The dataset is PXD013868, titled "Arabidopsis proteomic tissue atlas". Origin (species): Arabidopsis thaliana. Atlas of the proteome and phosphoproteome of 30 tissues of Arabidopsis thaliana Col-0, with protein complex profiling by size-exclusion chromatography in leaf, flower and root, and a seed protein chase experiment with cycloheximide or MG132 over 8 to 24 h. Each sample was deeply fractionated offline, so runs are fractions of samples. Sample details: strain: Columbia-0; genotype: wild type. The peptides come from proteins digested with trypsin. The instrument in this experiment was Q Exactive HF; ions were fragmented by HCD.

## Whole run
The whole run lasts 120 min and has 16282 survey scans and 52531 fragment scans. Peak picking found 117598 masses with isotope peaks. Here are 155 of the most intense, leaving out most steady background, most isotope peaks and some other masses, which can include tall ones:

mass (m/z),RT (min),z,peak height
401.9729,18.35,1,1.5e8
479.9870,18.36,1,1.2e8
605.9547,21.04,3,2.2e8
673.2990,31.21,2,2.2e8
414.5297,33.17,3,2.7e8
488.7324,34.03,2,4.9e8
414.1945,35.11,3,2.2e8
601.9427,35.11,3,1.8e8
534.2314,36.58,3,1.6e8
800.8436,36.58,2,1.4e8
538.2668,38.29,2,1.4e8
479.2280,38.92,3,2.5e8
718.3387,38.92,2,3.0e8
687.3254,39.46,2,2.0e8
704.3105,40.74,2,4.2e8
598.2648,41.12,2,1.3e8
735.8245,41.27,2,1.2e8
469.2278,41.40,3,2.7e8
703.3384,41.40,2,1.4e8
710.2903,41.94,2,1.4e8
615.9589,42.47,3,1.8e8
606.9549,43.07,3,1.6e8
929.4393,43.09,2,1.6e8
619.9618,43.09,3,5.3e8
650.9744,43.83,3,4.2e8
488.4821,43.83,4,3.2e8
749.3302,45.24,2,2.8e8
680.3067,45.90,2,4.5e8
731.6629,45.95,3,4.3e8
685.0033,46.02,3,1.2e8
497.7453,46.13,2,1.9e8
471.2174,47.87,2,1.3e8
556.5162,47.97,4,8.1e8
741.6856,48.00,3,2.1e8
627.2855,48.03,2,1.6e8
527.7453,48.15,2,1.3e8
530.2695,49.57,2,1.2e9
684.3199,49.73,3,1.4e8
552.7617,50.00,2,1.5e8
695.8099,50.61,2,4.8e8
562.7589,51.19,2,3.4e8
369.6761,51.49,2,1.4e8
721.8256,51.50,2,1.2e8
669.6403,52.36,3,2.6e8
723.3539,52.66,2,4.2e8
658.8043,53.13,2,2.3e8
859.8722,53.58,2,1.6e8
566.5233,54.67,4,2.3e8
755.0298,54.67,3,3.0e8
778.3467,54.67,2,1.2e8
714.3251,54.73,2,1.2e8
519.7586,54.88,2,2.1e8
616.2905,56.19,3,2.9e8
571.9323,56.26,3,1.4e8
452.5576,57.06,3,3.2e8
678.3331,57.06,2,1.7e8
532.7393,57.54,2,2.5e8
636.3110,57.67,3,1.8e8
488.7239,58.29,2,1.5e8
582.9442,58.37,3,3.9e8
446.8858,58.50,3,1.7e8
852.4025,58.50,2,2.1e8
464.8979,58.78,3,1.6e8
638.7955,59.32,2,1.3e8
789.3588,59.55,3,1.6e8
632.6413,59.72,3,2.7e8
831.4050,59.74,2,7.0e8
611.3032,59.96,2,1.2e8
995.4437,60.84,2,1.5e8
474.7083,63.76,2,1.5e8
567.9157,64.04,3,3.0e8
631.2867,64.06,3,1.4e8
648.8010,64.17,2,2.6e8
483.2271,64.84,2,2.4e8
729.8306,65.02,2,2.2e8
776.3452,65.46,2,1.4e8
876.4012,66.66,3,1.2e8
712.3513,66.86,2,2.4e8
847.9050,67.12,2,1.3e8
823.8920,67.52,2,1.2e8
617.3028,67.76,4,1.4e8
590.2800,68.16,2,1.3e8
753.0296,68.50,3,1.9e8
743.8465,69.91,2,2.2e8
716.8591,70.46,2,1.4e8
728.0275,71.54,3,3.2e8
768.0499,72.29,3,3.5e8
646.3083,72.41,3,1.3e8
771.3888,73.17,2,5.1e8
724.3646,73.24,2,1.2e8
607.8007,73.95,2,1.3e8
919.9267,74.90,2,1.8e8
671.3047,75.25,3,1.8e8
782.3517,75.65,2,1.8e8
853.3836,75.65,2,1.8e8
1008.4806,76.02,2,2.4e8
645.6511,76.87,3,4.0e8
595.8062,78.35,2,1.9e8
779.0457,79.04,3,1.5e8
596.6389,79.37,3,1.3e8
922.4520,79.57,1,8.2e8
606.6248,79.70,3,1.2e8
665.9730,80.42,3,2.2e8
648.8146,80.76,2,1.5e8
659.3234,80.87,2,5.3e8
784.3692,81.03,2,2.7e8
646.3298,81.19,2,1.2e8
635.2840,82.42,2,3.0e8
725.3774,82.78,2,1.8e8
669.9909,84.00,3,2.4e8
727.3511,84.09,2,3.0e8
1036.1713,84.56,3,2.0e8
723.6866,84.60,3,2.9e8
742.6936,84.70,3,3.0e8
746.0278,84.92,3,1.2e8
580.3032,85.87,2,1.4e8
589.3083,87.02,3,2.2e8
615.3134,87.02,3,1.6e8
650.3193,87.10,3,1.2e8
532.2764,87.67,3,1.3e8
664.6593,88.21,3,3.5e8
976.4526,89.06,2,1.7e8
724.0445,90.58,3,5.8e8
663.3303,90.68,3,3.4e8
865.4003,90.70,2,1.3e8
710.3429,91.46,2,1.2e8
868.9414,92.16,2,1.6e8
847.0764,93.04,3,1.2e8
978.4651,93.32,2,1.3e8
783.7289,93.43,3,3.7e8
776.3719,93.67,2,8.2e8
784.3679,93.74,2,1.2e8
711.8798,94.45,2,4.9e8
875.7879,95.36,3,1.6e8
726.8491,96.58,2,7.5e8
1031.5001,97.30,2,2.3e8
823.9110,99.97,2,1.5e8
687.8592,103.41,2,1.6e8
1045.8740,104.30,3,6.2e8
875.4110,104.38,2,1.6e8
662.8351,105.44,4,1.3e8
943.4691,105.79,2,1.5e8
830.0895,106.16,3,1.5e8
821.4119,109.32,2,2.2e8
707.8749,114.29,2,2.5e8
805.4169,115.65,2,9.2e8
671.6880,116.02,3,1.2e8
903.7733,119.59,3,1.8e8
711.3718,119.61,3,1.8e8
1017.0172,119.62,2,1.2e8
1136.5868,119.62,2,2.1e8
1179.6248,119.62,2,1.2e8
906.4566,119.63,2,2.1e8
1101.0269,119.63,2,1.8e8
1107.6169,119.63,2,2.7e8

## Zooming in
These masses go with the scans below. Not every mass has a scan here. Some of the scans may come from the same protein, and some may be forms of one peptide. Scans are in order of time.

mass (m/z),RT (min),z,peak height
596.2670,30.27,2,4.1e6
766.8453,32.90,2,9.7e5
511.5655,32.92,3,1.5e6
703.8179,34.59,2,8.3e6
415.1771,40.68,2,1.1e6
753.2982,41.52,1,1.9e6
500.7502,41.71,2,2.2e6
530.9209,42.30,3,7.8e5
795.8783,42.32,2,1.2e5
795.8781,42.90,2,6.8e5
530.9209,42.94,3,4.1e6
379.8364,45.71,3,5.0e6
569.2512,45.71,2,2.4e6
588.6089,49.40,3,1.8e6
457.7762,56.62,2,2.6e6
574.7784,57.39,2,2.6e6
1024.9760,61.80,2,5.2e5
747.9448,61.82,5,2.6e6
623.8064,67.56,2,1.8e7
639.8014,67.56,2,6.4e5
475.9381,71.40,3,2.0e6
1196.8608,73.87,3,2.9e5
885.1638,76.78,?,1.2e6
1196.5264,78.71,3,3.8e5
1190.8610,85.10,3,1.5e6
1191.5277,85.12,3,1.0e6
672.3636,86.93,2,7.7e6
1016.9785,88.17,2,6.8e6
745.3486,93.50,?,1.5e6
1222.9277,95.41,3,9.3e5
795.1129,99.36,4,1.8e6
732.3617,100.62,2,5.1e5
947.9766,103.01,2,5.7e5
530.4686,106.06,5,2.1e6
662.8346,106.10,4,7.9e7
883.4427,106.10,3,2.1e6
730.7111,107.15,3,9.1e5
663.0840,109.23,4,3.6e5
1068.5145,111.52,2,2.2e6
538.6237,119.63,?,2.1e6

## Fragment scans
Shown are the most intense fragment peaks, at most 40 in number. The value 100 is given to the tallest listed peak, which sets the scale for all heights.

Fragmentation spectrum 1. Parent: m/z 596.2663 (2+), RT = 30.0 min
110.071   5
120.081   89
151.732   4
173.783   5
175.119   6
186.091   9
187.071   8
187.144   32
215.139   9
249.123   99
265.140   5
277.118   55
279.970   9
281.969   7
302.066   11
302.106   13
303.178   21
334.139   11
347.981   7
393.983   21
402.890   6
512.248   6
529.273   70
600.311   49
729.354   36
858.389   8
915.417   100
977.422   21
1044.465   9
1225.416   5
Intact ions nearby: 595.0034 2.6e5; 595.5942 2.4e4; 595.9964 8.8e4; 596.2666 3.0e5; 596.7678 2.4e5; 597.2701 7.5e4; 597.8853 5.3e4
Identified fragments: 175.119 (y1 +R); 303.178 (y2 +Q); 529.273 (y4 +PE); 600.311 (y5 +A); 729.354 (y6 +E); 858.389 (y7 +E); 915.417 (y8 +G); 1044.465 (y9 +E); 277.118 (b2 +FE); 334.139 (b3 +G); 512.248 (y4-NH3); 249.123 (a2); 187.071 (int(EG)); 120.081 (immonium F)
Peptide matches:
  FEGEEAPEQR (confident)

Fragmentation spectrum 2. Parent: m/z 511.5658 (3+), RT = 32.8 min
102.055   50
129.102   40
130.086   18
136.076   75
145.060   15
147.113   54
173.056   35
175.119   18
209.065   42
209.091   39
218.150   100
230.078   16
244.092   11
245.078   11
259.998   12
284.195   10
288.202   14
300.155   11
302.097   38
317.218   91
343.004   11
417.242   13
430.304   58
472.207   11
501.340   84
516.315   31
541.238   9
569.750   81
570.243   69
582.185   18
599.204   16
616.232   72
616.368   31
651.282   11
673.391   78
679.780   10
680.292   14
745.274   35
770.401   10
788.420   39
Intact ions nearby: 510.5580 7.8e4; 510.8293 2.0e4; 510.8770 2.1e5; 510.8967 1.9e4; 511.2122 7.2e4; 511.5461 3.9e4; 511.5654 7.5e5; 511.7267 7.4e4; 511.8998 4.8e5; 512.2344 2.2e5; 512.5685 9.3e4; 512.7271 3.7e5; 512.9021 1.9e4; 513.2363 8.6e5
Identified fragments: 147.113 (y1 +K); 218.150 (y2 +A); 317.218 (y3 +V); 430.304 (y4 +L); 501.340 (y5 +A); 616.368 (y6 +D); 673.391 (y7 +G); 788.420 (y8 +D); 230.078 (b2 +ND); 616.232 (b5 +RDD); 745.274 (b6 +E); 129.102 (y1-H2O); 130.086 (y1-NH3); 770.401 (y8-H2O); 599.204 (b5-NH3); 145.060 (int(DG-CO)); 173.056 (int(DG)); 244.092 (int(GDA)); 245.078 (int(DE)); 300.155 (int(DAL)); 302.097 (int(EDG)); 102.055 (immonium E)
Peptide matches:
  NDRDDEDGDALVAK (confident)

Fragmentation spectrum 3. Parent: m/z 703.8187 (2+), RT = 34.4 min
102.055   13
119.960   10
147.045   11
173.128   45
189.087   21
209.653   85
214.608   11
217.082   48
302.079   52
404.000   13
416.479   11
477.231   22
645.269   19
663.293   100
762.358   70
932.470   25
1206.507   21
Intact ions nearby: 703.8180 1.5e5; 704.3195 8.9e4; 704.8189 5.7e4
Identified fragments: 477.231 (y5); 663.293 (y7 +GE); 762.358 (y8 +V); 932.470 (y10 +AV); 217.082 (b2 +SE); 645.269 (b6); 189.087 (a2); 102.055 (immonium E)
Peptide matches:
  SEEEAVVGEGSDAK (fairly confident)

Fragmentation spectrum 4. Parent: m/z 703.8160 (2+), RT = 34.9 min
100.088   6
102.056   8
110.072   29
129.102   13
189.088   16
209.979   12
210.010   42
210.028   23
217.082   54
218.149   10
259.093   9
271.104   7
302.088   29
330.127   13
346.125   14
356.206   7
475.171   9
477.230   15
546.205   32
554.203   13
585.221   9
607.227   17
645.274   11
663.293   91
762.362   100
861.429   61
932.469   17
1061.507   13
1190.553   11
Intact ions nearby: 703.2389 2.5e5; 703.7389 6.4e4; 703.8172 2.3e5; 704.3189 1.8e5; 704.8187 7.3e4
The same precursor as scan 3. Shared peaks include that scan's b2, b6, y5, y7, y8 and y10.
Identified fragments: 218.149 (y2 +AK); 477.230 (y5 +GSD); 663.293 (y7 +GE); 762.362 (y8 +V); 861.429 (y9 +V); 932.469 (y10 +A); 1061.507 (y11 +E); 1190.553 (y12 +E); 217.082 (b2 +SE); 346.125 (b3 +E); 475.171 (b4 +E); 546.205 (b5 +A); 645.274 (b6 +V); 129.102 (y1-H2O); 189.088 (a2); 259.093 (int(EE)); 330.127 (int(EEA)); 102.056 (immonium E)
Peptide matches:
  SEEEAVVGEGSDAK (confident)

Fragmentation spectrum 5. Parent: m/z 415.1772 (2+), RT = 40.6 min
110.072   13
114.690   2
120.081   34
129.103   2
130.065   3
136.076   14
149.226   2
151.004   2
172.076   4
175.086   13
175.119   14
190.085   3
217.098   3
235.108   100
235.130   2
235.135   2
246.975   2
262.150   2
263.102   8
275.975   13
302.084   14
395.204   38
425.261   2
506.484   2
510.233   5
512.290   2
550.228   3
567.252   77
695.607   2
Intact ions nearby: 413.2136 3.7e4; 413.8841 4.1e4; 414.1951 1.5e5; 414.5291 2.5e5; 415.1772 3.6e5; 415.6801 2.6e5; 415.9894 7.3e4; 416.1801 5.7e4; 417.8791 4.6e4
Identified fragments: 175.119 (y1 +R); 395.204 (y3 +GY); 510.233 (y4 +D); 567.252 (y5 +G); 263.102 (b2 +DF); 550.228 (y5-NH3); 235.108 (a2); 120.081 (immonium F); 136.076 (immonium Y)
Peptide matches:
  DFGDGYR (fairly confident)

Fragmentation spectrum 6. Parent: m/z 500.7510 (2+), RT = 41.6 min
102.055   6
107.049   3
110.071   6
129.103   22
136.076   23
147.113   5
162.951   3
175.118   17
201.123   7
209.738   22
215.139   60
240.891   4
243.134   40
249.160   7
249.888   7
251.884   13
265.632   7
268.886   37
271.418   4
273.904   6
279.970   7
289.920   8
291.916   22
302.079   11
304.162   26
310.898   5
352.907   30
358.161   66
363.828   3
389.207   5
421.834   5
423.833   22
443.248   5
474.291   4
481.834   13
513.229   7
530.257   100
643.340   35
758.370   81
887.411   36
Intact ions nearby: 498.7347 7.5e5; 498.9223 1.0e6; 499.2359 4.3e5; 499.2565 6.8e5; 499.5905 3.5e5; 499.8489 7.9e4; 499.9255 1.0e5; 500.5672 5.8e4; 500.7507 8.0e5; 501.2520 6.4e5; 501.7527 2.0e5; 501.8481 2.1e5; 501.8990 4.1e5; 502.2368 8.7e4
Identified fragments: 175.118 (y1 +R); 304.162 (y2 +E); 530.257 (y4 +PE); 265.632 (y4++); 643.340 (y5 +I); 758.370 (y6 +D); 887.411 (y7 +E); 243.134 (b2 +IE); 358.161 (b3 +D); 513.229 (y4-NH3); 215.139 (a2); 102.055 (immonium E)
Peptide matches:
  IEDIPEER (confident)

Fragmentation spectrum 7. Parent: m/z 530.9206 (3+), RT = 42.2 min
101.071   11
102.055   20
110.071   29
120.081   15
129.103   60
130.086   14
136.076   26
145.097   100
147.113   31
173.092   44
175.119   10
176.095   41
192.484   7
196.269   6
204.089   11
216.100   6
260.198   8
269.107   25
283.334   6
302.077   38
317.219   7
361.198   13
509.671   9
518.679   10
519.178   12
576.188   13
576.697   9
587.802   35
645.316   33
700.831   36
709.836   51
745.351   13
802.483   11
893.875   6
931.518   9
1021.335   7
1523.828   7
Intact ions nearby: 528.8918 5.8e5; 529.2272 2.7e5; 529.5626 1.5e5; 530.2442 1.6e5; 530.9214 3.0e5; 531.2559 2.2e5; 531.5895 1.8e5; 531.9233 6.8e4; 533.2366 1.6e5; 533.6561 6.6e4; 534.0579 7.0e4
Identified fragments: 147.113 (y1 +K); 260.198 (y2 +L); 317.219 (y3 +G); 931.518 (y8); 587.802 (y11++ +GGE); 645.316 (y12++ +N[+0.9840]); 709.836 (y13++ +E); 745.351 (y14++ +A); 173.092 (b2 +TA); 129.103 (y1-H2O); 130.086 (y1-NH3); 700.831 (y13-H2O++); 145.097 (a2); 102.055 (immonium E)
Peptide matches:
  TAEN[+0.9840]GGEEKDELGLK (confident)

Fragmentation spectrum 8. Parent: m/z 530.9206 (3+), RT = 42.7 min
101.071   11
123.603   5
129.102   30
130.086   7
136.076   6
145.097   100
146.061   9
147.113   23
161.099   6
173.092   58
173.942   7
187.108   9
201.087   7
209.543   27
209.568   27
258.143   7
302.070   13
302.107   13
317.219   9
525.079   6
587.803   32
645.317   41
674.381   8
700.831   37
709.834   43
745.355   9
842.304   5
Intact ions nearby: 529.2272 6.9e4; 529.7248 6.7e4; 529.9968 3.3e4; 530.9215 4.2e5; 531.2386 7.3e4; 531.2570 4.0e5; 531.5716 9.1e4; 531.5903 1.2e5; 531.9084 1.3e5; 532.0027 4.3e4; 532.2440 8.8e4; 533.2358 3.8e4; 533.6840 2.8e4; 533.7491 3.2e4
Same precursor as scan 7. Shared peaks include that scan's b2, y1, y3, y11++, y12++, y13++ and y14++.
Identified fragments: 147.113 (y1 +K); 317.219 (y3 +GL); 674.381 (y6 +DEL); 587.803 (y11++); 645.317 (y12++ +N[+0.9840]); 709.834 (y13++ +E); 745.355 (y14++ +A); 173.092 (b2 +TA); 129.102 (y1-H2O); 130.086 (y1-NH3); 700.831 (y13-H2O++); 145.097 (a2); 201.087 (int(AE)); 258.143 (int(EK))
Peptide matches:
  TAEN[+0.9840]GGEEKDELGLK (confident)

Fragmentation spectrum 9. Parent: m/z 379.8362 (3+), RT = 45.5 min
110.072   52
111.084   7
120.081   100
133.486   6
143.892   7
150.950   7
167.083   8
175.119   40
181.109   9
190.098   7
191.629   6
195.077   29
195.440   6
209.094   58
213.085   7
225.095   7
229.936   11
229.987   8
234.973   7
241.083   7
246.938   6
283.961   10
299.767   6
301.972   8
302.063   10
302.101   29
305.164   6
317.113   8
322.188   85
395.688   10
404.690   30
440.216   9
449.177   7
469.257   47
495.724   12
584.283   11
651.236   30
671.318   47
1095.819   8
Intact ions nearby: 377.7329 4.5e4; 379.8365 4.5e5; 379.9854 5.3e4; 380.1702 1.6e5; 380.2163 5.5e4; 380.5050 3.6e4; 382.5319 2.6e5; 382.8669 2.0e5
Identified fragments: 175.119 (y1 +R); 322.188 (y2 +F); 469.257 (y3 +F); 584.283 (y4 +D); 671.318 (y5 +S); 404.690 (y6++ +H); 440.216 (y7++ +A); 305.164 (y2-NH3); 395.688 (y6-H2O++); 495.724 (y8-H2O++); 241.083 (b2-H2O); 449.177 (b4-H2O); 225.095 (b4-H2O++); 651.236 (b6-H2O); 110.072 (immonium H); 120.081 (immonium F)
Peptide matches:
  EEAHSDFFR (confident)

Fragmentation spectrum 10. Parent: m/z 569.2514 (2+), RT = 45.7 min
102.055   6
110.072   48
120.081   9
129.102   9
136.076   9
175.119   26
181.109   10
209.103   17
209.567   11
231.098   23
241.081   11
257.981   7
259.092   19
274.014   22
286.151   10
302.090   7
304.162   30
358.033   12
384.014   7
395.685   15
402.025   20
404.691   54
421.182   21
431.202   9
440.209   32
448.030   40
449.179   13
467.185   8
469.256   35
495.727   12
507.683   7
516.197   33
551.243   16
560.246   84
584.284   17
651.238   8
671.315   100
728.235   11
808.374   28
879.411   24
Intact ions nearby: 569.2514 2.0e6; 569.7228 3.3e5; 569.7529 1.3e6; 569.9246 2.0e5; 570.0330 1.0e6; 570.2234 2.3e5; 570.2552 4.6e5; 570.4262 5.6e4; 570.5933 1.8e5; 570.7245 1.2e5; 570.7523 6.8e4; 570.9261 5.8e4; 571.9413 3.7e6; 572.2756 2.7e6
The same neutral mass as scan 9, in a different charge state and at about the same time. The peaks in common include that scan's y1, y3, y4, y5, y6++ and y7++.
Identified fragments: 175.119 (y1 +R); 469.256 (y3 +FF); 584.284 (y4 +D); 671.315 (y5 +S); 808.374 (y6 +H); 404.691 (y6++); 879.411 (y7 +A); 440.209 (y7++); 259.092 (b2 +EE); 467.185 (b4 +AH); 395.685 (y6-H2O++); 431.202 (y7-H2O++); 495.727 (y8-H2O++); 241.081 (b2-H2O); 449.179 (b4-H2O); 651.238 (b6-H2O); 102.055 (a1); 231.098 (a2); 560.246 (prec-H2O++); 181.109 (int(AH-CO)); 209.103 (int(AH)); 110.072 (immonium H); 120.081 (immonium F)
Peptide matches:
  EEAHSDFFR (confident)

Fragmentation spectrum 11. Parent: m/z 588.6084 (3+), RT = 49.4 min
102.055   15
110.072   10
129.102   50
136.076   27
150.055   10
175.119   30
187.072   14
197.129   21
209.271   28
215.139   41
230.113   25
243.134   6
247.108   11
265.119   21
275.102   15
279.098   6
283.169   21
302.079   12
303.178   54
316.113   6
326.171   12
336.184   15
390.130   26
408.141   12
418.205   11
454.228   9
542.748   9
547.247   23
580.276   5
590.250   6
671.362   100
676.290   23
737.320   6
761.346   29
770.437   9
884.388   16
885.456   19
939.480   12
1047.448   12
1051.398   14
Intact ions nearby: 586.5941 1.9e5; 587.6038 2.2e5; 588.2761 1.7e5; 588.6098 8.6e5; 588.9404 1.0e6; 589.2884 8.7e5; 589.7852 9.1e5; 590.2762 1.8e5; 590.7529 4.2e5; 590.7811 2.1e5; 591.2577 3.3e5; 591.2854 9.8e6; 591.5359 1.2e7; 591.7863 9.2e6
Identified fragments: 175.119 (y1 +R); 303.178 (y2 +Q); 418.205 (y3 +D); 547.247 (y4 +E); 676.290 (y5 +E); 1051.398 (y8 +EDM); 590.250 (y9++ +K); 761.346 (y12++ +TQI); 243.134 (b2 +EI); 265.119 (y4-H2O++); 326.171 (b3-H2O); 454.228 (b4-H2O); 939.480 (b8-H2O); 102.055 (a1); 215.139 (a2); 390.130 (int(MEE))
Peptide matches:
  EITQIKEDMEEDQR (confident)

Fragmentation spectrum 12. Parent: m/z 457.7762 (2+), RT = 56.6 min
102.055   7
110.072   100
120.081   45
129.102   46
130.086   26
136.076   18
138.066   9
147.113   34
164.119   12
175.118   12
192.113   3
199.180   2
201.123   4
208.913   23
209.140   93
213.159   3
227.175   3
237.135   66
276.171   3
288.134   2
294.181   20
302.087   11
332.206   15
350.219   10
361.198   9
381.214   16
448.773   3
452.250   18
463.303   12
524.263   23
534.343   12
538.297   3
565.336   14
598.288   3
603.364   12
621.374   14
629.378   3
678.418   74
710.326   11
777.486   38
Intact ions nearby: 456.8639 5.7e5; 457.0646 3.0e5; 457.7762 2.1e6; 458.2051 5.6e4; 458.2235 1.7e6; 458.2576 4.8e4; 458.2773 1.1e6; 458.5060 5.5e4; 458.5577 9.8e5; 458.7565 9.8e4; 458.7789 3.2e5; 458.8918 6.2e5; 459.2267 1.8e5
Identified fragments: 147.113 (y1 +K); 294.181 (y2 +F); 381.214 (y3 +S); 452.250 (y4 +A); 565.336 (y5 +L); 678.418 (y6 +L); 777.486 (y7 +V); 237.135 (b2 +HV); 350.219 (b3 +L); 463.303 (b4 +L); 534.343 (b5 +A); 621.374 (b6 +S); 129.102 (y1-H2O); 130.086 (y1-NH3); 276.171 (y2-H2O); 332.206 (b3-H2O); 603.364 (b6-H2O); 209.140 (a2); 448.773 (prec-H2O++); 199.180 (int(LL-CO)); 213.159 (int(VL)); 227.175 (int(LL)); 110.072 (immonium H); 120.081 (immonium F)
Peptide matches:
  HVLLASFK (confident)

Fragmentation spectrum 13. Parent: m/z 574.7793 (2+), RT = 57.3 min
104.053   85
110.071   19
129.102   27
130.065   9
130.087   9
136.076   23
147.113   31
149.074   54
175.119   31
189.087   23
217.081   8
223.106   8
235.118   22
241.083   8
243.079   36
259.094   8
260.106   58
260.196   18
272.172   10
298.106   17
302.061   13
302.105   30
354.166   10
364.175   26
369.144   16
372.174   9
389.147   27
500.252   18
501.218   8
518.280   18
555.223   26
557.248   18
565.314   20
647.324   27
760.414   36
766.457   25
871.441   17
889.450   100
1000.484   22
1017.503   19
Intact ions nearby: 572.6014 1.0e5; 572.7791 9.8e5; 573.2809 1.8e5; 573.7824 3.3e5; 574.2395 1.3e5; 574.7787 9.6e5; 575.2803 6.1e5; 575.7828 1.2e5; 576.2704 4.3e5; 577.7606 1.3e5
Identified fragments: 147.113 (y1 +K); 260.196 (y2 +L); 518.280 (y4 +EE); 647.324 (y5 +E); 760.414 (y6 +L); 889.450 (y7 +E); 1017.503 (y8 +Q); 260.106 (b2 +MQ); 389.147 (b3 +E); 129.102 (y1-H2O); 130.087 (y1-NH3); 871.441 (y7-H2O); 1000.484 (y8-NH3); 500.252 (y8-H2O++); 243.079 (b2-NH3); 241.083 (int(EE-H2O)); 259.094 (int(EE)); 354.166 (int(ELE-H2O)); 372.174 (int(ELE)); 501.218 (int(ELEE)); 104.053 (immonium M)
Peptide matches:
  MQELEEELK (confident)

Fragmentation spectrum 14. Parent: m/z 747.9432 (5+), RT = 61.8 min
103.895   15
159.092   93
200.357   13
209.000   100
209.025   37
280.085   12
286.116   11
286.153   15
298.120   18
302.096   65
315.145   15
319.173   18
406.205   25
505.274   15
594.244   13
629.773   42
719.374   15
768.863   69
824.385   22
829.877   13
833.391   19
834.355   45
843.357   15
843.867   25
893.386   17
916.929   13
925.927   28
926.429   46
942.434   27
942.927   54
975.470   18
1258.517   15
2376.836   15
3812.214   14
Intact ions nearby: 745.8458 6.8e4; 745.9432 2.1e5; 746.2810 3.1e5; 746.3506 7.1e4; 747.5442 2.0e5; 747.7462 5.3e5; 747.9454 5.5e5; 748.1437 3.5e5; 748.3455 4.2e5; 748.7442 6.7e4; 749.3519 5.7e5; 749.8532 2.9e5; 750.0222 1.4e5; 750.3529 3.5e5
Identified fragments: 319.173 (y3 +GSR); 406.205 (y4 +S); 505.274 (y5 +V); 719.374 (y7 +DV); 768.863 (y15++); 925.927 (y17++ +WQ); 975.470 (y18++ +V); 594.244 (b10++); 629.773 (b11++ +A); 843.357 (b15++); 942.434 (b17++ +VV); 824.385 (y16-NH3++); 916.929 (y17-H2O++); 834.355 (b15-H2O++); 286.153 (int(VW)); 302.096 (int(ADD)); 315.145 (int(WQ)); 159.092 (immonium W); 926.429 (y17++ M+1)
Peptide matches:
  TKHTESVEC[+57.0215]DAPENSVVWQSSADDDKVDVVSGSR via the M+2 peak (leaning)
  TKHTESVEC[+57.0215]DAPEN[+0.9840]SVVWQSSADDDKVDVVSGSR via the M+1 peak (doubtful)
Deamidation and a 13C precursor both add about 1 Da.

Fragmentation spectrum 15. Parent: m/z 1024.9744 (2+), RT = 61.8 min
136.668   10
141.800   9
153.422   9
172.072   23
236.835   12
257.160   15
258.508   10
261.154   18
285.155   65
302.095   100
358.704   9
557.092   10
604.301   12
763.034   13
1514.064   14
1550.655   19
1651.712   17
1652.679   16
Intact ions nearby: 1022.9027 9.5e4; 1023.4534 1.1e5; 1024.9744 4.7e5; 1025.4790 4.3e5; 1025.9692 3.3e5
Identified fragments: 261.154 (y2 +NK); 604.301 (y5 +DDI); 1550.655 (y13); 1651.712 (y14 +T); 172.072 (b2 +GN); 285.155 (b3 +L); 257.160 (a3)
Peptide matches:
  GNLITAM[+15.9949]QQVDEEDDINK (fairly confident)

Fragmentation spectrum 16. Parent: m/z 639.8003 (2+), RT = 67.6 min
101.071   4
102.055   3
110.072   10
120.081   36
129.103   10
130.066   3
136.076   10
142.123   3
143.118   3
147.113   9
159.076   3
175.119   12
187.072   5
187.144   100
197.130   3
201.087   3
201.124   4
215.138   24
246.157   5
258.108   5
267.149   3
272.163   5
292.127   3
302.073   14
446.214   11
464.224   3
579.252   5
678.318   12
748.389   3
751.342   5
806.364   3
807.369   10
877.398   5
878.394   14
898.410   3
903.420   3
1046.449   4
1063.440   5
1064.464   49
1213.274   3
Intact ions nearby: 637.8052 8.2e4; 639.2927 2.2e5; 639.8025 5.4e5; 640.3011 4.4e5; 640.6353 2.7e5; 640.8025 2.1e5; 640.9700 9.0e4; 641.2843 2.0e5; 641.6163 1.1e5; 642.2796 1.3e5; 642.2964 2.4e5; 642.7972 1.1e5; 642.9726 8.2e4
Identified fragments: 175.119 (y1 +R); 246.157 (y2 +A); 464.224 (y3 +W[+31.9898]); 579.252 (y4 +D); 678.318 (y5 +V); 807.369 (y6 +E); 878.394 (y7 +A); 1064.464 (y9 +GE); 215.138 (b2 +TL); 272.163 (b3 +G); 446.214 (y3-H2O); 1046.449 (y9-H2O); 197.130 (b2-H2O); 187.144 (a2); 159.076 (int(GE-CO)); 187.072 (int(GE)); 201.087 (int(EA)); 258.108 (int(GEA)); 102.055 (immonium E)
Peptide matches:
  TLGEAEVDW[+31.9898]AR (fairly confident)

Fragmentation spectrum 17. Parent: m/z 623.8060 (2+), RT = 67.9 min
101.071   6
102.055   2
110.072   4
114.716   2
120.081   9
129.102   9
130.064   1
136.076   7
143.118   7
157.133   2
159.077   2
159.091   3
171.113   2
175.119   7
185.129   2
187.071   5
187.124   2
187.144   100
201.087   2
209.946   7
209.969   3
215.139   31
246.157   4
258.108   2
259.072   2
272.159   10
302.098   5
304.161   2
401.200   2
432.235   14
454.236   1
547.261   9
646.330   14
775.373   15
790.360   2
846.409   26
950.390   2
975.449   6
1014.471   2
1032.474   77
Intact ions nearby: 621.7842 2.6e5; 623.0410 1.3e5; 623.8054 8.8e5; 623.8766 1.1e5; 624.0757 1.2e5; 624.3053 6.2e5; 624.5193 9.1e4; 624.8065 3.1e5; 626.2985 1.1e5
Relative to scan 16, this peptide measures about 31.99 Da lighter. Shared peaks include scan 16's b2, b3, y1 and y2. Shifted by that mass: that scan's y3 to 432.235, y4 to 547.261, y5 to 646.330, y6 to 775.373, y7 to 846.409.
Identified fragments: 175.119 (y1 +R); 246.157 (y2 +A); 432.235 (y3 +W); 547.261 (y4 +D); 646.330 (y5 +V); 775.373 (y6 +E); 846.409 (y7 +A); 975.449 (y8 +E); 1032.474 (y9 +G); 215.139 (b2 +TL); 272.159 (b3 +G); 401.200 (b4 +E); 1014.471 (y9-H2O); 187.144 (a2); 143.118 (int(LG-CO)); 159.077 (int(GE-CO)); 171.113 (int(LG)); 187.071 (int(GE)); 201.087 (int(EA)); 258.108 (int(GEA)); 102.055 (immonium E); 159.091 (immonium W)
Peptide matches:
  TLGEAEVDWAR (confident)

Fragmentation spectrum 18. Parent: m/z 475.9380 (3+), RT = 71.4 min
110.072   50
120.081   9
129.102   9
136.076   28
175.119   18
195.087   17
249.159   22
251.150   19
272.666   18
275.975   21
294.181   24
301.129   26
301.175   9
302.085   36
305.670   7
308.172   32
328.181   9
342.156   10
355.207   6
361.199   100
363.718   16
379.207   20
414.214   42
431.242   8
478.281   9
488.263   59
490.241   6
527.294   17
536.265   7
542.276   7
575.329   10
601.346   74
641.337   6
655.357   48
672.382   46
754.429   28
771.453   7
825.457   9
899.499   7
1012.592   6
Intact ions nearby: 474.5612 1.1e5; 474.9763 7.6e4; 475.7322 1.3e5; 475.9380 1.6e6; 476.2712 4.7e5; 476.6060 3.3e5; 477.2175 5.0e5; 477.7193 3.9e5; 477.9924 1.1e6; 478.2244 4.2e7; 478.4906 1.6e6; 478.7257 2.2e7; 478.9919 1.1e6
Identified fragments: 294.181 (y2 +FK); 431.242 (y3 +H); 488.263 (y4 +G); 601.346 (y5 +L); 301.175 (y5++); 672.382 (y6 +A); 771.453 (y7 +V); 899.499 (y8 +Q); 1012.592 (y9 +L); 575.329 (y10++ +H); 414.214 (b3 +LYH); 527.294 (b4 +L); 655.357 (b5 +Q); 328.181 (b5++); 754.429 (b6 +V); 825.457 (b7 +A); 129.102 (y1-H2O); 249.159 (a2); 195.087 (int(GH)); 251.150 (int(HL)); 301.129 (int(YH)); 308.172 (int(LGH)); 342.156 (int(GHF)); 379.207 (int(HLQ)); 478.281 (int(HLQV)); 542.276 (int(YHLQ)); 110.072 (immonium H); 120.081 (immonium F); 136.076 (immonium Y)
Peptide matches:
  LYHLQVALGHFK (confident)

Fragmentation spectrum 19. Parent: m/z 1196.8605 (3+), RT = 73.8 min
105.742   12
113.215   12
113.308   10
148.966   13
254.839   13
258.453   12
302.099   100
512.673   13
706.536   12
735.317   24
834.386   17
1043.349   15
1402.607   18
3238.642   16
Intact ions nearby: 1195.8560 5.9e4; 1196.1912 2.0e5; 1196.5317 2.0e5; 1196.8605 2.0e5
Identified fragments: 735.317 (y6); 834.386 (y7 +V); 1402.607 (b11)
Peptide matches:
  FHDQPYC[+57.0215]NNLLTQM[+15.9949]QPSNTDSMLVEENSEK via the M+3 peak (doubtful)
  FHDQPYC[+57.0215]NNLLTQMQPSNTDSM[+15.9949]LVEENSEK via the M+3 peak (doubtful)
Localization is not certain.

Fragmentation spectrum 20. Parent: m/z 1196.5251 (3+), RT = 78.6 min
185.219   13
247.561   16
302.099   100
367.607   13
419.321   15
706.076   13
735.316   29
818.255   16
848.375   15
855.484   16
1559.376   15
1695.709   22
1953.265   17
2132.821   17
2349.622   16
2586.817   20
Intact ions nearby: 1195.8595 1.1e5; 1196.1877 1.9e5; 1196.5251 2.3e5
Identified fragments: 735.316 (y6); 1695.709 (y15); 848.375 (y15++)
Peptide matches:
  FHDQPYC[+57.0215]NNLLTQMQPSNTDSM[+15.9949]LVEENSEK via the M+2 peak (tentative)

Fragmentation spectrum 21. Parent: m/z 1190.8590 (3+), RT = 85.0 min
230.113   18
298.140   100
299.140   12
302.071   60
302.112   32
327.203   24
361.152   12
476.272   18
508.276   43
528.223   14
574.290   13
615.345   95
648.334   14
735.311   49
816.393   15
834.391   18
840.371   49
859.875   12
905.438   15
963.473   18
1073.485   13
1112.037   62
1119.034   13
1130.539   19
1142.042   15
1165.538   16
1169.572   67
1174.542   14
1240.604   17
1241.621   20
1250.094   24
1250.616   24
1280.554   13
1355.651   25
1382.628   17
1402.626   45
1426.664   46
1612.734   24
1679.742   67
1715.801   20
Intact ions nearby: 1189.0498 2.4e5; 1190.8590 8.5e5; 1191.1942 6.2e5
Identified fragments: 735.311 (y6); 834.391 (y7 +V); 1165.538 (y10 +SML); 1280.554 (y11 +D); 1679.742 (y15); 840.371 (y15++); 528.223 (b4); 1402.626 (b11); 230.113 (y4-H2O++); 1382.628 (y24-H2O++); 361.152 (int(TQM))
Peptide matches:
  FHDQPYC[+57.0215]NNLLTQMQPSNTDSMLVEENSEK via the M+1 peak (tentative)

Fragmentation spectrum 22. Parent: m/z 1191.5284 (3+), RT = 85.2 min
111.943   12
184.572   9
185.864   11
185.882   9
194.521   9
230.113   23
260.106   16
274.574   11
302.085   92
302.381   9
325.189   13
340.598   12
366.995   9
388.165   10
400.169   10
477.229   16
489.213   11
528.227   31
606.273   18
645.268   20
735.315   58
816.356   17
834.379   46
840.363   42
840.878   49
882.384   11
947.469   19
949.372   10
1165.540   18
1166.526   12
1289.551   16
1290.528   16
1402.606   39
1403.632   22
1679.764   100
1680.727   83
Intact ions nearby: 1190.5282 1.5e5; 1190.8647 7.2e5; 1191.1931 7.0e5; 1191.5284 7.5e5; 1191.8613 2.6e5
Identified fragments: 477.229 (y4); 606.273 (y5 +E); 735.315 (y6 +E); 834.379 (y7 +V); 947.469 (y8 +L); 1165.540 (y10 +SM); 1679.764 (y15); 840.363 (y15++); 400.169 (b3 +FHD); 528.227 (b4 +Q); 1289.551 (b10); 645.268 (b10++); 1402.606 (b11 +L); 816.356 (b13++ +TQ); 230.113 (y4-H2O++); 260.106 (int(QM)); 388.165 (int(QMQ)); 489.213 (int(TQMQ))
Peptide matches:
  FHDQPYC[+57.0215]NNLLTQMQPSNTDSMLVEENSEK via the M+3 peak (leaning)
  FHDQPYC[+57.0215]NNLLTQMQPSN[+0.9840]TDSMLVEENSEK via the M+2 peak (doubtful)
Deamidation and a 13C precursor both add about 1 Da.

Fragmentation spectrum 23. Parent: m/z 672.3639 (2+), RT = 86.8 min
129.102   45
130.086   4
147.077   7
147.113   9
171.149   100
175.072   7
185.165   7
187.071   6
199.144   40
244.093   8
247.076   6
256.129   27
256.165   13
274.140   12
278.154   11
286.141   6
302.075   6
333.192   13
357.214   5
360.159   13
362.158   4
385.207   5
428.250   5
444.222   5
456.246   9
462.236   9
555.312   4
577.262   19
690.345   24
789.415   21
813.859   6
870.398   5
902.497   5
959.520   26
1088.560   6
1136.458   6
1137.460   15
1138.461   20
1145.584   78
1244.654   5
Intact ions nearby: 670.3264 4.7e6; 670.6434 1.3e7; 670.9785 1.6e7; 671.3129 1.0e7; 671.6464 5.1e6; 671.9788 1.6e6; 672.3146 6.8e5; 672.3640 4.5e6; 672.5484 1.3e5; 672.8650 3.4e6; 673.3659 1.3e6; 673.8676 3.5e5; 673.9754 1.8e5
Identified fragments: 147.113 (y1 +K); 333.192 (y2 +W); 462.236 (y3 +E); 577.262 (y4 +D); 690.345 (y5 +I); 789.415 (y6 +V); 902.497 (y7 +L); 959.520 (y8 +G); 1088.560 (y9 +E); 1145.584 (y10 +G); 1244.654 (y11 +V); 199.144 (b2 +VV); 256.165 (b3 +G); 385.207 (b4 +E); 555.312 (b6 +GL); 129.102 (y1-H2O); 130.086 (y1-NH3); 444.222 (y3-H2O); 171.149 (a2); 357.214 (a4); 187.071 (int(GE)); 244.093 (int(GEG)); 286.141 (int(VGE))
Peptide matches:
  VVGEGLVIDEWK (confident)

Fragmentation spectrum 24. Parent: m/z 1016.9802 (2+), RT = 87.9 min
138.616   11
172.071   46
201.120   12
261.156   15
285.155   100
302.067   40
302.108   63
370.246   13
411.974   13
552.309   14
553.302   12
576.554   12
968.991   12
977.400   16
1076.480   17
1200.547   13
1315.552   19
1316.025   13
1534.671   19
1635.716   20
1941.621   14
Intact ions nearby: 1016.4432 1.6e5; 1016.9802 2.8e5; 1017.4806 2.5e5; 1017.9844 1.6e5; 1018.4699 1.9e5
Compared with scan 15, this peptide measures about 15.99 Da lighter. Recurring here: scan 15's b2, b3 and y2. Shifted by that mass: scan 15's y13 to 1534.671, y14 to 1635.716.
Identified fragments: 261.156 (y2 +NK); 977.400 (y8); 1076.480 (y9 +V); 1534.671 (y13); 1635.716 (y14 +T); 172.071 (b2 +GN); 285.155 (b3 +L); 1315.552 (y11-NH3); 552.309 (b6-H2O); 553.302 (b6-NH3)
Peptide matches:
  GNLITAMQQVDEEDDINK (fairly confident)

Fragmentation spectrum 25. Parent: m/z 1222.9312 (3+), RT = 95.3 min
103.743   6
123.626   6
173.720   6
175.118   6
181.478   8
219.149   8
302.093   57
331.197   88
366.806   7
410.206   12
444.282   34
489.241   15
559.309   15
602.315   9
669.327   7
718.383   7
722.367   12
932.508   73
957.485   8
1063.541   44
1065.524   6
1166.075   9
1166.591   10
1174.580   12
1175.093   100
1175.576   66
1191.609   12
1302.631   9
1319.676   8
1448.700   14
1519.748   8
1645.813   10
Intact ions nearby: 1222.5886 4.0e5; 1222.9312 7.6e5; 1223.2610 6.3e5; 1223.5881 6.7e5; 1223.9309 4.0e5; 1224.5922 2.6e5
Identified fragments: 331.197 (y3 +PSK); 444.282 (y4 +L); 559.309 (y5 +D); 722.367 (y6 +Y); 932.508 (y8 +PL); 1063.541 (y9 +M); 1191.609 (y10 +Q); 1319.676 (y11 +Q); 1448.700 (y12 +E); 1519.748 (y13 +A); 410.206 (b3 +VFY); 1645.813 (b14); 1174.580 (y10-NH3); 1302.631 (y11-NH3); 219.149 (a2); 602.315 (int(PLYDL)); 1175.576 (y10-NH3 M+1)
Peptide matches:
  VFYFPQGHIEQVEASTNQAAEQQMPLYDLPSK via the M+1 peak (leaning)

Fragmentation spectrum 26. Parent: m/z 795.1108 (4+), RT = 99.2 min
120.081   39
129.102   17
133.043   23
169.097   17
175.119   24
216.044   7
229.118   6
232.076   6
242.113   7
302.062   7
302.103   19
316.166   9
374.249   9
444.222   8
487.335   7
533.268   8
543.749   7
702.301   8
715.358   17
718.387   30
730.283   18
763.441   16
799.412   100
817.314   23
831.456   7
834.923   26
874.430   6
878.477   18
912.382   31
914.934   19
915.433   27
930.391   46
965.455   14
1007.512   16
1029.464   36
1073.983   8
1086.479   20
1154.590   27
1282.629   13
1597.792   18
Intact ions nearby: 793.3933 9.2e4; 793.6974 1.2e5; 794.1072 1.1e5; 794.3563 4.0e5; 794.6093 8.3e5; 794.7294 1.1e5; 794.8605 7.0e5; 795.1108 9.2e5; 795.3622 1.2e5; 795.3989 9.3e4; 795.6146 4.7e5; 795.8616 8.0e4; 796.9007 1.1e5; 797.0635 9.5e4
Identified fragments: 175.119 (y1 +R); 374.249 (y3 +AK); 487.335 (y4 +L); 763.441 (y6 +FE); 878.477 (y7 +D); 1007.512 (y8 +E); 1154.590 (y9 +F); 1282.629 (y10 +Q); 715.358 (y11++ +F); 1597.792 (y13 +PA); 799.412 (y13++); 533.268 (y13+++); 834.923 (y14++ +A); 914.934 (y15++ +C[+57.0215]); 965.455 (y16++ +T); 1073.983 (y18++ +GC[+57.0215]); 730.283 (b6); 817.314 (b7 +S); 930.391 (b8 +L); 1029.464 (b9 +V); 1086.479 (b10 +G); 543.749 (b10++); 912.382 (b8-H2O); 169.097 (int(AP)); 232.076 (int(C[+57.0215]A)); 316.166 (int(PAF)); 444.222 (int(PAFQ)); 120.081 (immonium F); 133.043 (immonium C(cam)); 915.433 (y15++ M+1)
Peptide matches:
  DSENHFSLVGC[+57.0215]TC[+57.0215]APAFQFEDFELAKR via the M+2 peak (confident)

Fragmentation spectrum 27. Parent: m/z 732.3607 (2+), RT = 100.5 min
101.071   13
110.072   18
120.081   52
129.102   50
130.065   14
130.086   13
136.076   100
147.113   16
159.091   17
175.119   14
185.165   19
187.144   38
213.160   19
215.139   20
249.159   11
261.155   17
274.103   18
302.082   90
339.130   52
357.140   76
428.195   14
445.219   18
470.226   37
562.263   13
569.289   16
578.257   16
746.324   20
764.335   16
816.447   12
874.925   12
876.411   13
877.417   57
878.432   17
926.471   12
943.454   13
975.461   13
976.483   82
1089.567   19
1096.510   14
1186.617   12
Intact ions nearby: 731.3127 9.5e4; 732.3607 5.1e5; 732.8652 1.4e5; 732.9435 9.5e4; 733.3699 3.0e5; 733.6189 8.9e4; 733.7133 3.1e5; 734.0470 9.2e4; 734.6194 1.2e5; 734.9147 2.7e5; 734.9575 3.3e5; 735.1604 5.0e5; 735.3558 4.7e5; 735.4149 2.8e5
Identified fragments: 147.113 (y1 +K); 261.155 (y2 +N); 578.257 (y4 +DW[+15.9949]); 764.335 (y5 +W); 877.417 (y6 +L); 976.483 (y7 +V); 1089.567 (y8 +I); 274.103 (b3 +DGT); 129.102 (y1-H2O); 130.086 (y1-NH3); 445.219 (y3-H2O); 746.324 (y5-H2O); 357.140 (b4-H2O); 470.226 (b5-H2O); 569.289 (b6-H2O); 159.091 (immonium W)
Peptide matches:
  DGTTIVLWDW[+15.9949]NK (tentative)
  DGTTIVLW[+15.9949]DWNK (doubtful)
Localization is not certain.

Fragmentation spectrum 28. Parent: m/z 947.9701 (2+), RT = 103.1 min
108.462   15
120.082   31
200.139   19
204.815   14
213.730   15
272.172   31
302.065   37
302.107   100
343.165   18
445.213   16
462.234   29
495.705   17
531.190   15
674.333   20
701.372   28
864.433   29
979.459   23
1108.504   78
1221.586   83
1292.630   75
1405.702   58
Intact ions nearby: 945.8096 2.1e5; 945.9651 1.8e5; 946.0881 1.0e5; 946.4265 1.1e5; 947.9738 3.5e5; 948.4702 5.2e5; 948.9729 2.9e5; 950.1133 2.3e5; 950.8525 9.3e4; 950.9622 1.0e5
Identified fragments: 272.172 (y2 +PR); 701.372 (y6); 864.433 (y7 +Y); 979.459 (y8 +D); 1108.504 (y9 +E); 1221.586 (y10 +I); 1292.630 (y11 +A); 1405.702 (y12 +L); 120.082 (immonium F)
Peptide matches:
  FGDGLLAIEDYPQGFPR (confident)

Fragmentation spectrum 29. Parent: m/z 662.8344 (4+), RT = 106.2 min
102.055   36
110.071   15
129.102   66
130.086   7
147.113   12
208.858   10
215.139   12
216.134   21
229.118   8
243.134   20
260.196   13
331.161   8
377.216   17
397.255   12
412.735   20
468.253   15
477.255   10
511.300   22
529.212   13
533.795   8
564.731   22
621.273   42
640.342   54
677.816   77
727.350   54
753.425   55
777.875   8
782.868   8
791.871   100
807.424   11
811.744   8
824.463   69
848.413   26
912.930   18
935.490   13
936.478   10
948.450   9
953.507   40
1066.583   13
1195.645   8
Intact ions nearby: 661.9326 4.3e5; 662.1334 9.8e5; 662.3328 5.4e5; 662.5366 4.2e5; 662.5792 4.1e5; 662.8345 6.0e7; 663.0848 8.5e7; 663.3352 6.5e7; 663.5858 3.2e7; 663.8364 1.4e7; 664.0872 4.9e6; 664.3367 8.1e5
Identified fragments: 147.113 (y1 +K); 260.196 (y2 +L); 397.255 (y3 +H); 511.300 (y4 +N); 640.342 (y5 +E); 753.425 (y6 +L); 377.216 (y6++); 824.463 (y7 +A); 412.735 (y7++); 953.507 (y8 +E); 477.255 (y8++); 1066.583 (y9 +L); 533.795 (y9++); 216.134 (b2 +SK); 331.161 (b3 +D); 529.212 (b10++); 564.731 (b11++ +A); 621.273 (b12++ +L); 677.816 (b13++ +L); 727.350 (b14++ +V); 791.871 (b15++ +E); 848.413 (b16++ +L); 912.930 (b17++ +E); 948.450 (b18++ +A); 129.102 (y1-H2O); 130.086 (y1-NH3); 935.490 (y8-H2O); 936.478 (y8-NH3); 468.253 (y8-H2O++); 782.868 (b15-H2O++); 215.139 (int(EL-CO)); 229.118 (int(VE)); 243.134 (int(EL)); 102.055 (immonium E); 110.071 (immonium H)
Peptide matches:
  SKDSNDGSEHALLVELEALENHLK (confident)

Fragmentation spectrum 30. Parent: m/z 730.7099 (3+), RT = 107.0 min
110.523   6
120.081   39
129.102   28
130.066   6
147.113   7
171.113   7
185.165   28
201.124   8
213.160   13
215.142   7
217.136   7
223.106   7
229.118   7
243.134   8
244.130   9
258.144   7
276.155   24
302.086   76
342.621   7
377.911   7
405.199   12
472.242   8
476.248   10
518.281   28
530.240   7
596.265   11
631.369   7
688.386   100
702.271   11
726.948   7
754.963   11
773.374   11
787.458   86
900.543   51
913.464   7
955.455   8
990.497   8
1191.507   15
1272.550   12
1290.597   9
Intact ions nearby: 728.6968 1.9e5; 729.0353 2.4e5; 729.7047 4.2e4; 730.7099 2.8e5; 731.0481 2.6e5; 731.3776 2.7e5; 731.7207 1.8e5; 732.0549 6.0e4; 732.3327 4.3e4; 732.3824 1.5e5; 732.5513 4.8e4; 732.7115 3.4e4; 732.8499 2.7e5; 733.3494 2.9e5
Identified fragments: 147.113 (y1 +K); 276.155 (y2 +E); 405.199 (y3 +E); 518.281 (y4 +L); 631.369 (y5 +I); 688.386 (y6 +G); 787.458 (y7 +V); 900.543 (y8 +I); 229.118 (b2 +ID); 472.242 (b4 +DK); 773.374 (b6 +W[+15.9949]V); 1191.507 (b10); 596.265 (b10++); 1290.597 (b11 +V); 129.102 (y1-H2O); 258.144 (y2-H2O); 130.066 (y2-NH3++); 530.240 (b9-NH3++); 201.124 (a2); 171.113 (int(GI)); 185.165 (int(VI-CO)); 213.160 (int(VI)); 243.134 (int(LE)); 244.130 (int(DK))
Peptide matches:
  IDDKW[+15.9949]VTDSDVIVGILEEK (leaning)

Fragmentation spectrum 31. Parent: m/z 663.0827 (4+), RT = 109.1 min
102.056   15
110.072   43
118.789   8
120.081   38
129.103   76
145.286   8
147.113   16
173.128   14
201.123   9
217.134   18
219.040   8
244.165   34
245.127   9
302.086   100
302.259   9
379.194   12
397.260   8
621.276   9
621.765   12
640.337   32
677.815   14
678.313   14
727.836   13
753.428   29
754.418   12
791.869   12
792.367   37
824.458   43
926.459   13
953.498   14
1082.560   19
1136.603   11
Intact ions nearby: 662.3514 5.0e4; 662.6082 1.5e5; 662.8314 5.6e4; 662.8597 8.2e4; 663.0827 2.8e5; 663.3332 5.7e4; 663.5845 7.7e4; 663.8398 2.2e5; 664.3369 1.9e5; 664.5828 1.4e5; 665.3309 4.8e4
Relative to scan 29, this peptide measures about 0.99 Da heavier. The peaks in common include that scan's y1, y3, y5, y6, y7 and y8. Moved by the same mass, divided by the ion's charge: that scan's b12++ to 621.765, b13++ to 678.313, b14++ to 727.836, b15++ to 792.367.
Identified fragments: 147.113 (y1 +K); 397.260 (y3 +HL); 640.337 (y5 +EN); 753.428 (y6 +L); 824.458 (y7 +A); 953.498 (y8 +E); 621.765 (b12++); 678.313 (b13++ +L); 727.836 (b14++ +V); 792.367 (b15++ +E); 129.103 (y1-H2O); 102.056 (immonium E); 110.072 (immonium H)
Peptide matches:
  SKDSN[+0.9840]DGSEHALLVELEALENHLK (tentative)
  SKDSNDGSEHALLVELEALENHLK via the M+1 peak (doubtful)
Deamidation and a 13C precursor both add about 1 Da.

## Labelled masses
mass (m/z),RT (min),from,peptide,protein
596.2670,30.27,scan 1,FEGEEAPEQR,ARF2
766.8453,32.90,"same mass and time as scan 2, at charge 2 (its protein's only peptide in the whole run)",NDRDDEDGDALVAK,MGL (rests on one peptide)
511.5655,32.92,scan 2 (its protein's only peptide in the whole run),NDRDDEDGDALVAK,MGL (rests on one peptide)
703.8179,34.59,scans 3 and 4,SEEEAVVGEGSDAK,ARF2
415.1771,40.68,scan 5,DFGDGYR,EULS3
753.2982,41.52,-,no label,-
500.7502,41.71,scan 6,IEDIPEER,non-specific serine/threonine protein kinase (A0A7G2E5H7)
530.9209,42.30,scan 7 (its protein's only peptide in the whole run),TAEN[+0.9840]GGEEKDELGLK,DTX21 (rests on one peptide)
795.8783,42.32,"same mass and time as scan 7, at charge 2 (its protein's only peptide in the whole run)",TAEN[+0.9840]GGEEKDELGLK,DTX21 (rests on one peptide)
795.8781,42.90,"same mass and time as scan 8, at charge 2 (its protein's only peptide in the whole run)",TAEN[+0.9840]GGEEKDELGLK,DTX21 (rests on one peptide)
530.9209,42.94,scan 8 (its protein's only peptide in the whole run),TAEN[+0.9840]GGEEKDELGLK,DTX21 (rests on one peptide)
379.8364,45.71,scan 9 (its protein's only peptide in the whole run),EEAHSDFFR,ISA1 (rests on one peptide)
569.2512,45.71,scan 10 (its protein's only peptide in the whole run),EEAHSDFFR,ISA1 (rests on one peptide)
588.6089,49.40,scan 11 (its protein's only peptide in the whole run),EITQIKEDMEEDQR,Uncharacterized protein (A0A5S9XXR8) (rests on one peptide)
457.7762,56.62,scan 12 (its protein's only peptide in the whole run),HVLLASFK,HECT-type E3 ubiquitin transferase (A0A7G2EM98) (rests on one peptide)
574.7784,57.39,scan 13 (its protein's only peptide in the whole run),MQELEEELK,At3g44790 (rests on one peptide)
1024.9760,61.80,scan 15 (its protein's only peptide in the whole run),GNLITAM[+15.9949]QQVDEEDDINK,B''ALPHA (rests on one peptide)
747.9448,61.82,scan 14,TKHTESVEC[+57.0215]DAPENSVVWQSSADDDKVDVVSGSR via the M+2 peak (uncertain),ARF2
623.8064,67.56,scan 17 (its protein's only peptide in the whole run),TLGEAEVDWAR,F13G24.180 (rests on one peptide)
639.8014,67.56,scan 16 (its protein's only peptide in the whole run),TLGEAEVDW[+31.9898]AR,F13G24.180 (rests on one peptide)
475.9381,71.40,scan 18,LYHLQVALGHFK,DHAR1
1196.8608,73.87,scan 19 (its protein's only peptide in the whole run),FHDQPYC[+57.0215]NNLLTQM[+15.9949]QPSNTDSMLVEENSEK via the M+3 peak (only a guess),"CAMTA1, if the peptide is right (rests on one peptide)"
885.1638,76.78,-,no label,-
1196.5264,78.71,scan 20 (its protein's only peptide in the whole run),FHDQPYC[+57.0215]NNLLTQMQPSNTDSM[+15.9949]LVEENSEK via the M+2 peak (only a guess),"CAMTA1, if the peptide is right (rests on one peptide)"
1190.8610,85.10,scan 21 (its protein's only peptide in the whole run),FHDQPYC[+57.0215]NNLLTQMQPSNTDSMLVEENSEK via the M+1 peak (uncertain),"CAMTA1, if the peptide is right (rests on one peptide)"
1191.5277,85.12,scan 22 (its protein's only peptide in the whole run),FHDQPYC[+57.0215]NNLLTQMQPSNTDSMLVEENSEK via the M+3 peak (uncertain),CAMTA1 (rests on one peptide)
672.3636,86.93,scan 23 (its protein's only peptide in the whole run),VVGEGLVIDEWK,PVA41 (rests on one peptide)
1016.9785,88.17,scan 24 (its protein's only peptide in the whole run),GNLITAMQQVDEEDDINK,B''ALPHA (rests on one peptide)
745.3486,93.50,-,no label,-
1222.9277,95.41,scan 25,VFYFPQGHIEQVEASTNQAAEQQMPLYDLPSK via the M+1 peak (uncertain),"ARF2, if the peptide is right"
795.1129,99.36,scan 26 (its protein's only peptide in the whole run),DSENHFSLVGC[+57.0215]TC[+57.0215]APAFQFEDFELAKR via the M+2 peak,F14D16.29 (Q9LMB4) (rests on one peptide)
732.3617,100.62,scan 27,DGTTIVLWDW[+15.9949]NK (only a guess),"EULS3, if the peptide is right"
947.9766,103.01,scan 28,FGDGLLAIEDYPQGFPR,non-specific serine/threonine protein kinase (A0A7G2E5H7)
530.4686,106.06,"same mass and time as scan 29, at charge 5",SKDSNDGSEHALLVELEALENHLK,DHAR1
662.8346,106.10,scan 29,SKDSNDGSEHALLVELEALENHLK,DHAR1
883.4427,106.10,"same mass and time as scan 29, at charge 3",SKDSNDGSEHALLVELEALENHLK,DHAR1
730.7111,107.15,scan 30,IDDKW[+15.9949]VTDSDVIVGILEEK (uncertain),"DHAR1, if the peptide is right"
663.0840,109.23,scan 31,SKDSN[+0.9840]DGSEHALLVELEALENHLK (uncertain),"DHAR1, if the peptide is right"
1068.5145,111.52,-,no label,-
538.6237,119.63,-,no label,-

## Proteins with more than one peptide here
- Scans 1, 3, 4 and 14: 3 peptides of Auxin response factor 2 (ARF2, Q94JM3). These scans cover residues 338-347, 458-491 and 830-843 of its 859 residues. Scan 25 may belong here too.
- Scans 6 and 28: 2 peptides of non-specific serine/threonine protein kinase (AT9943_LOCUS5353, A0A7G2E5H7). These scans cover residues 1982-1989 and 2111-2127 of its 2180 residues.
- Scans 18 and 29: 2 peptides of Glutathione S-transferase DHAR1, mitochondrial (DHAR1, Q9FWR4). These scans cover residues 112-135 and 158-169 of its 213 residues. Scans 30 and 31 may belong here too.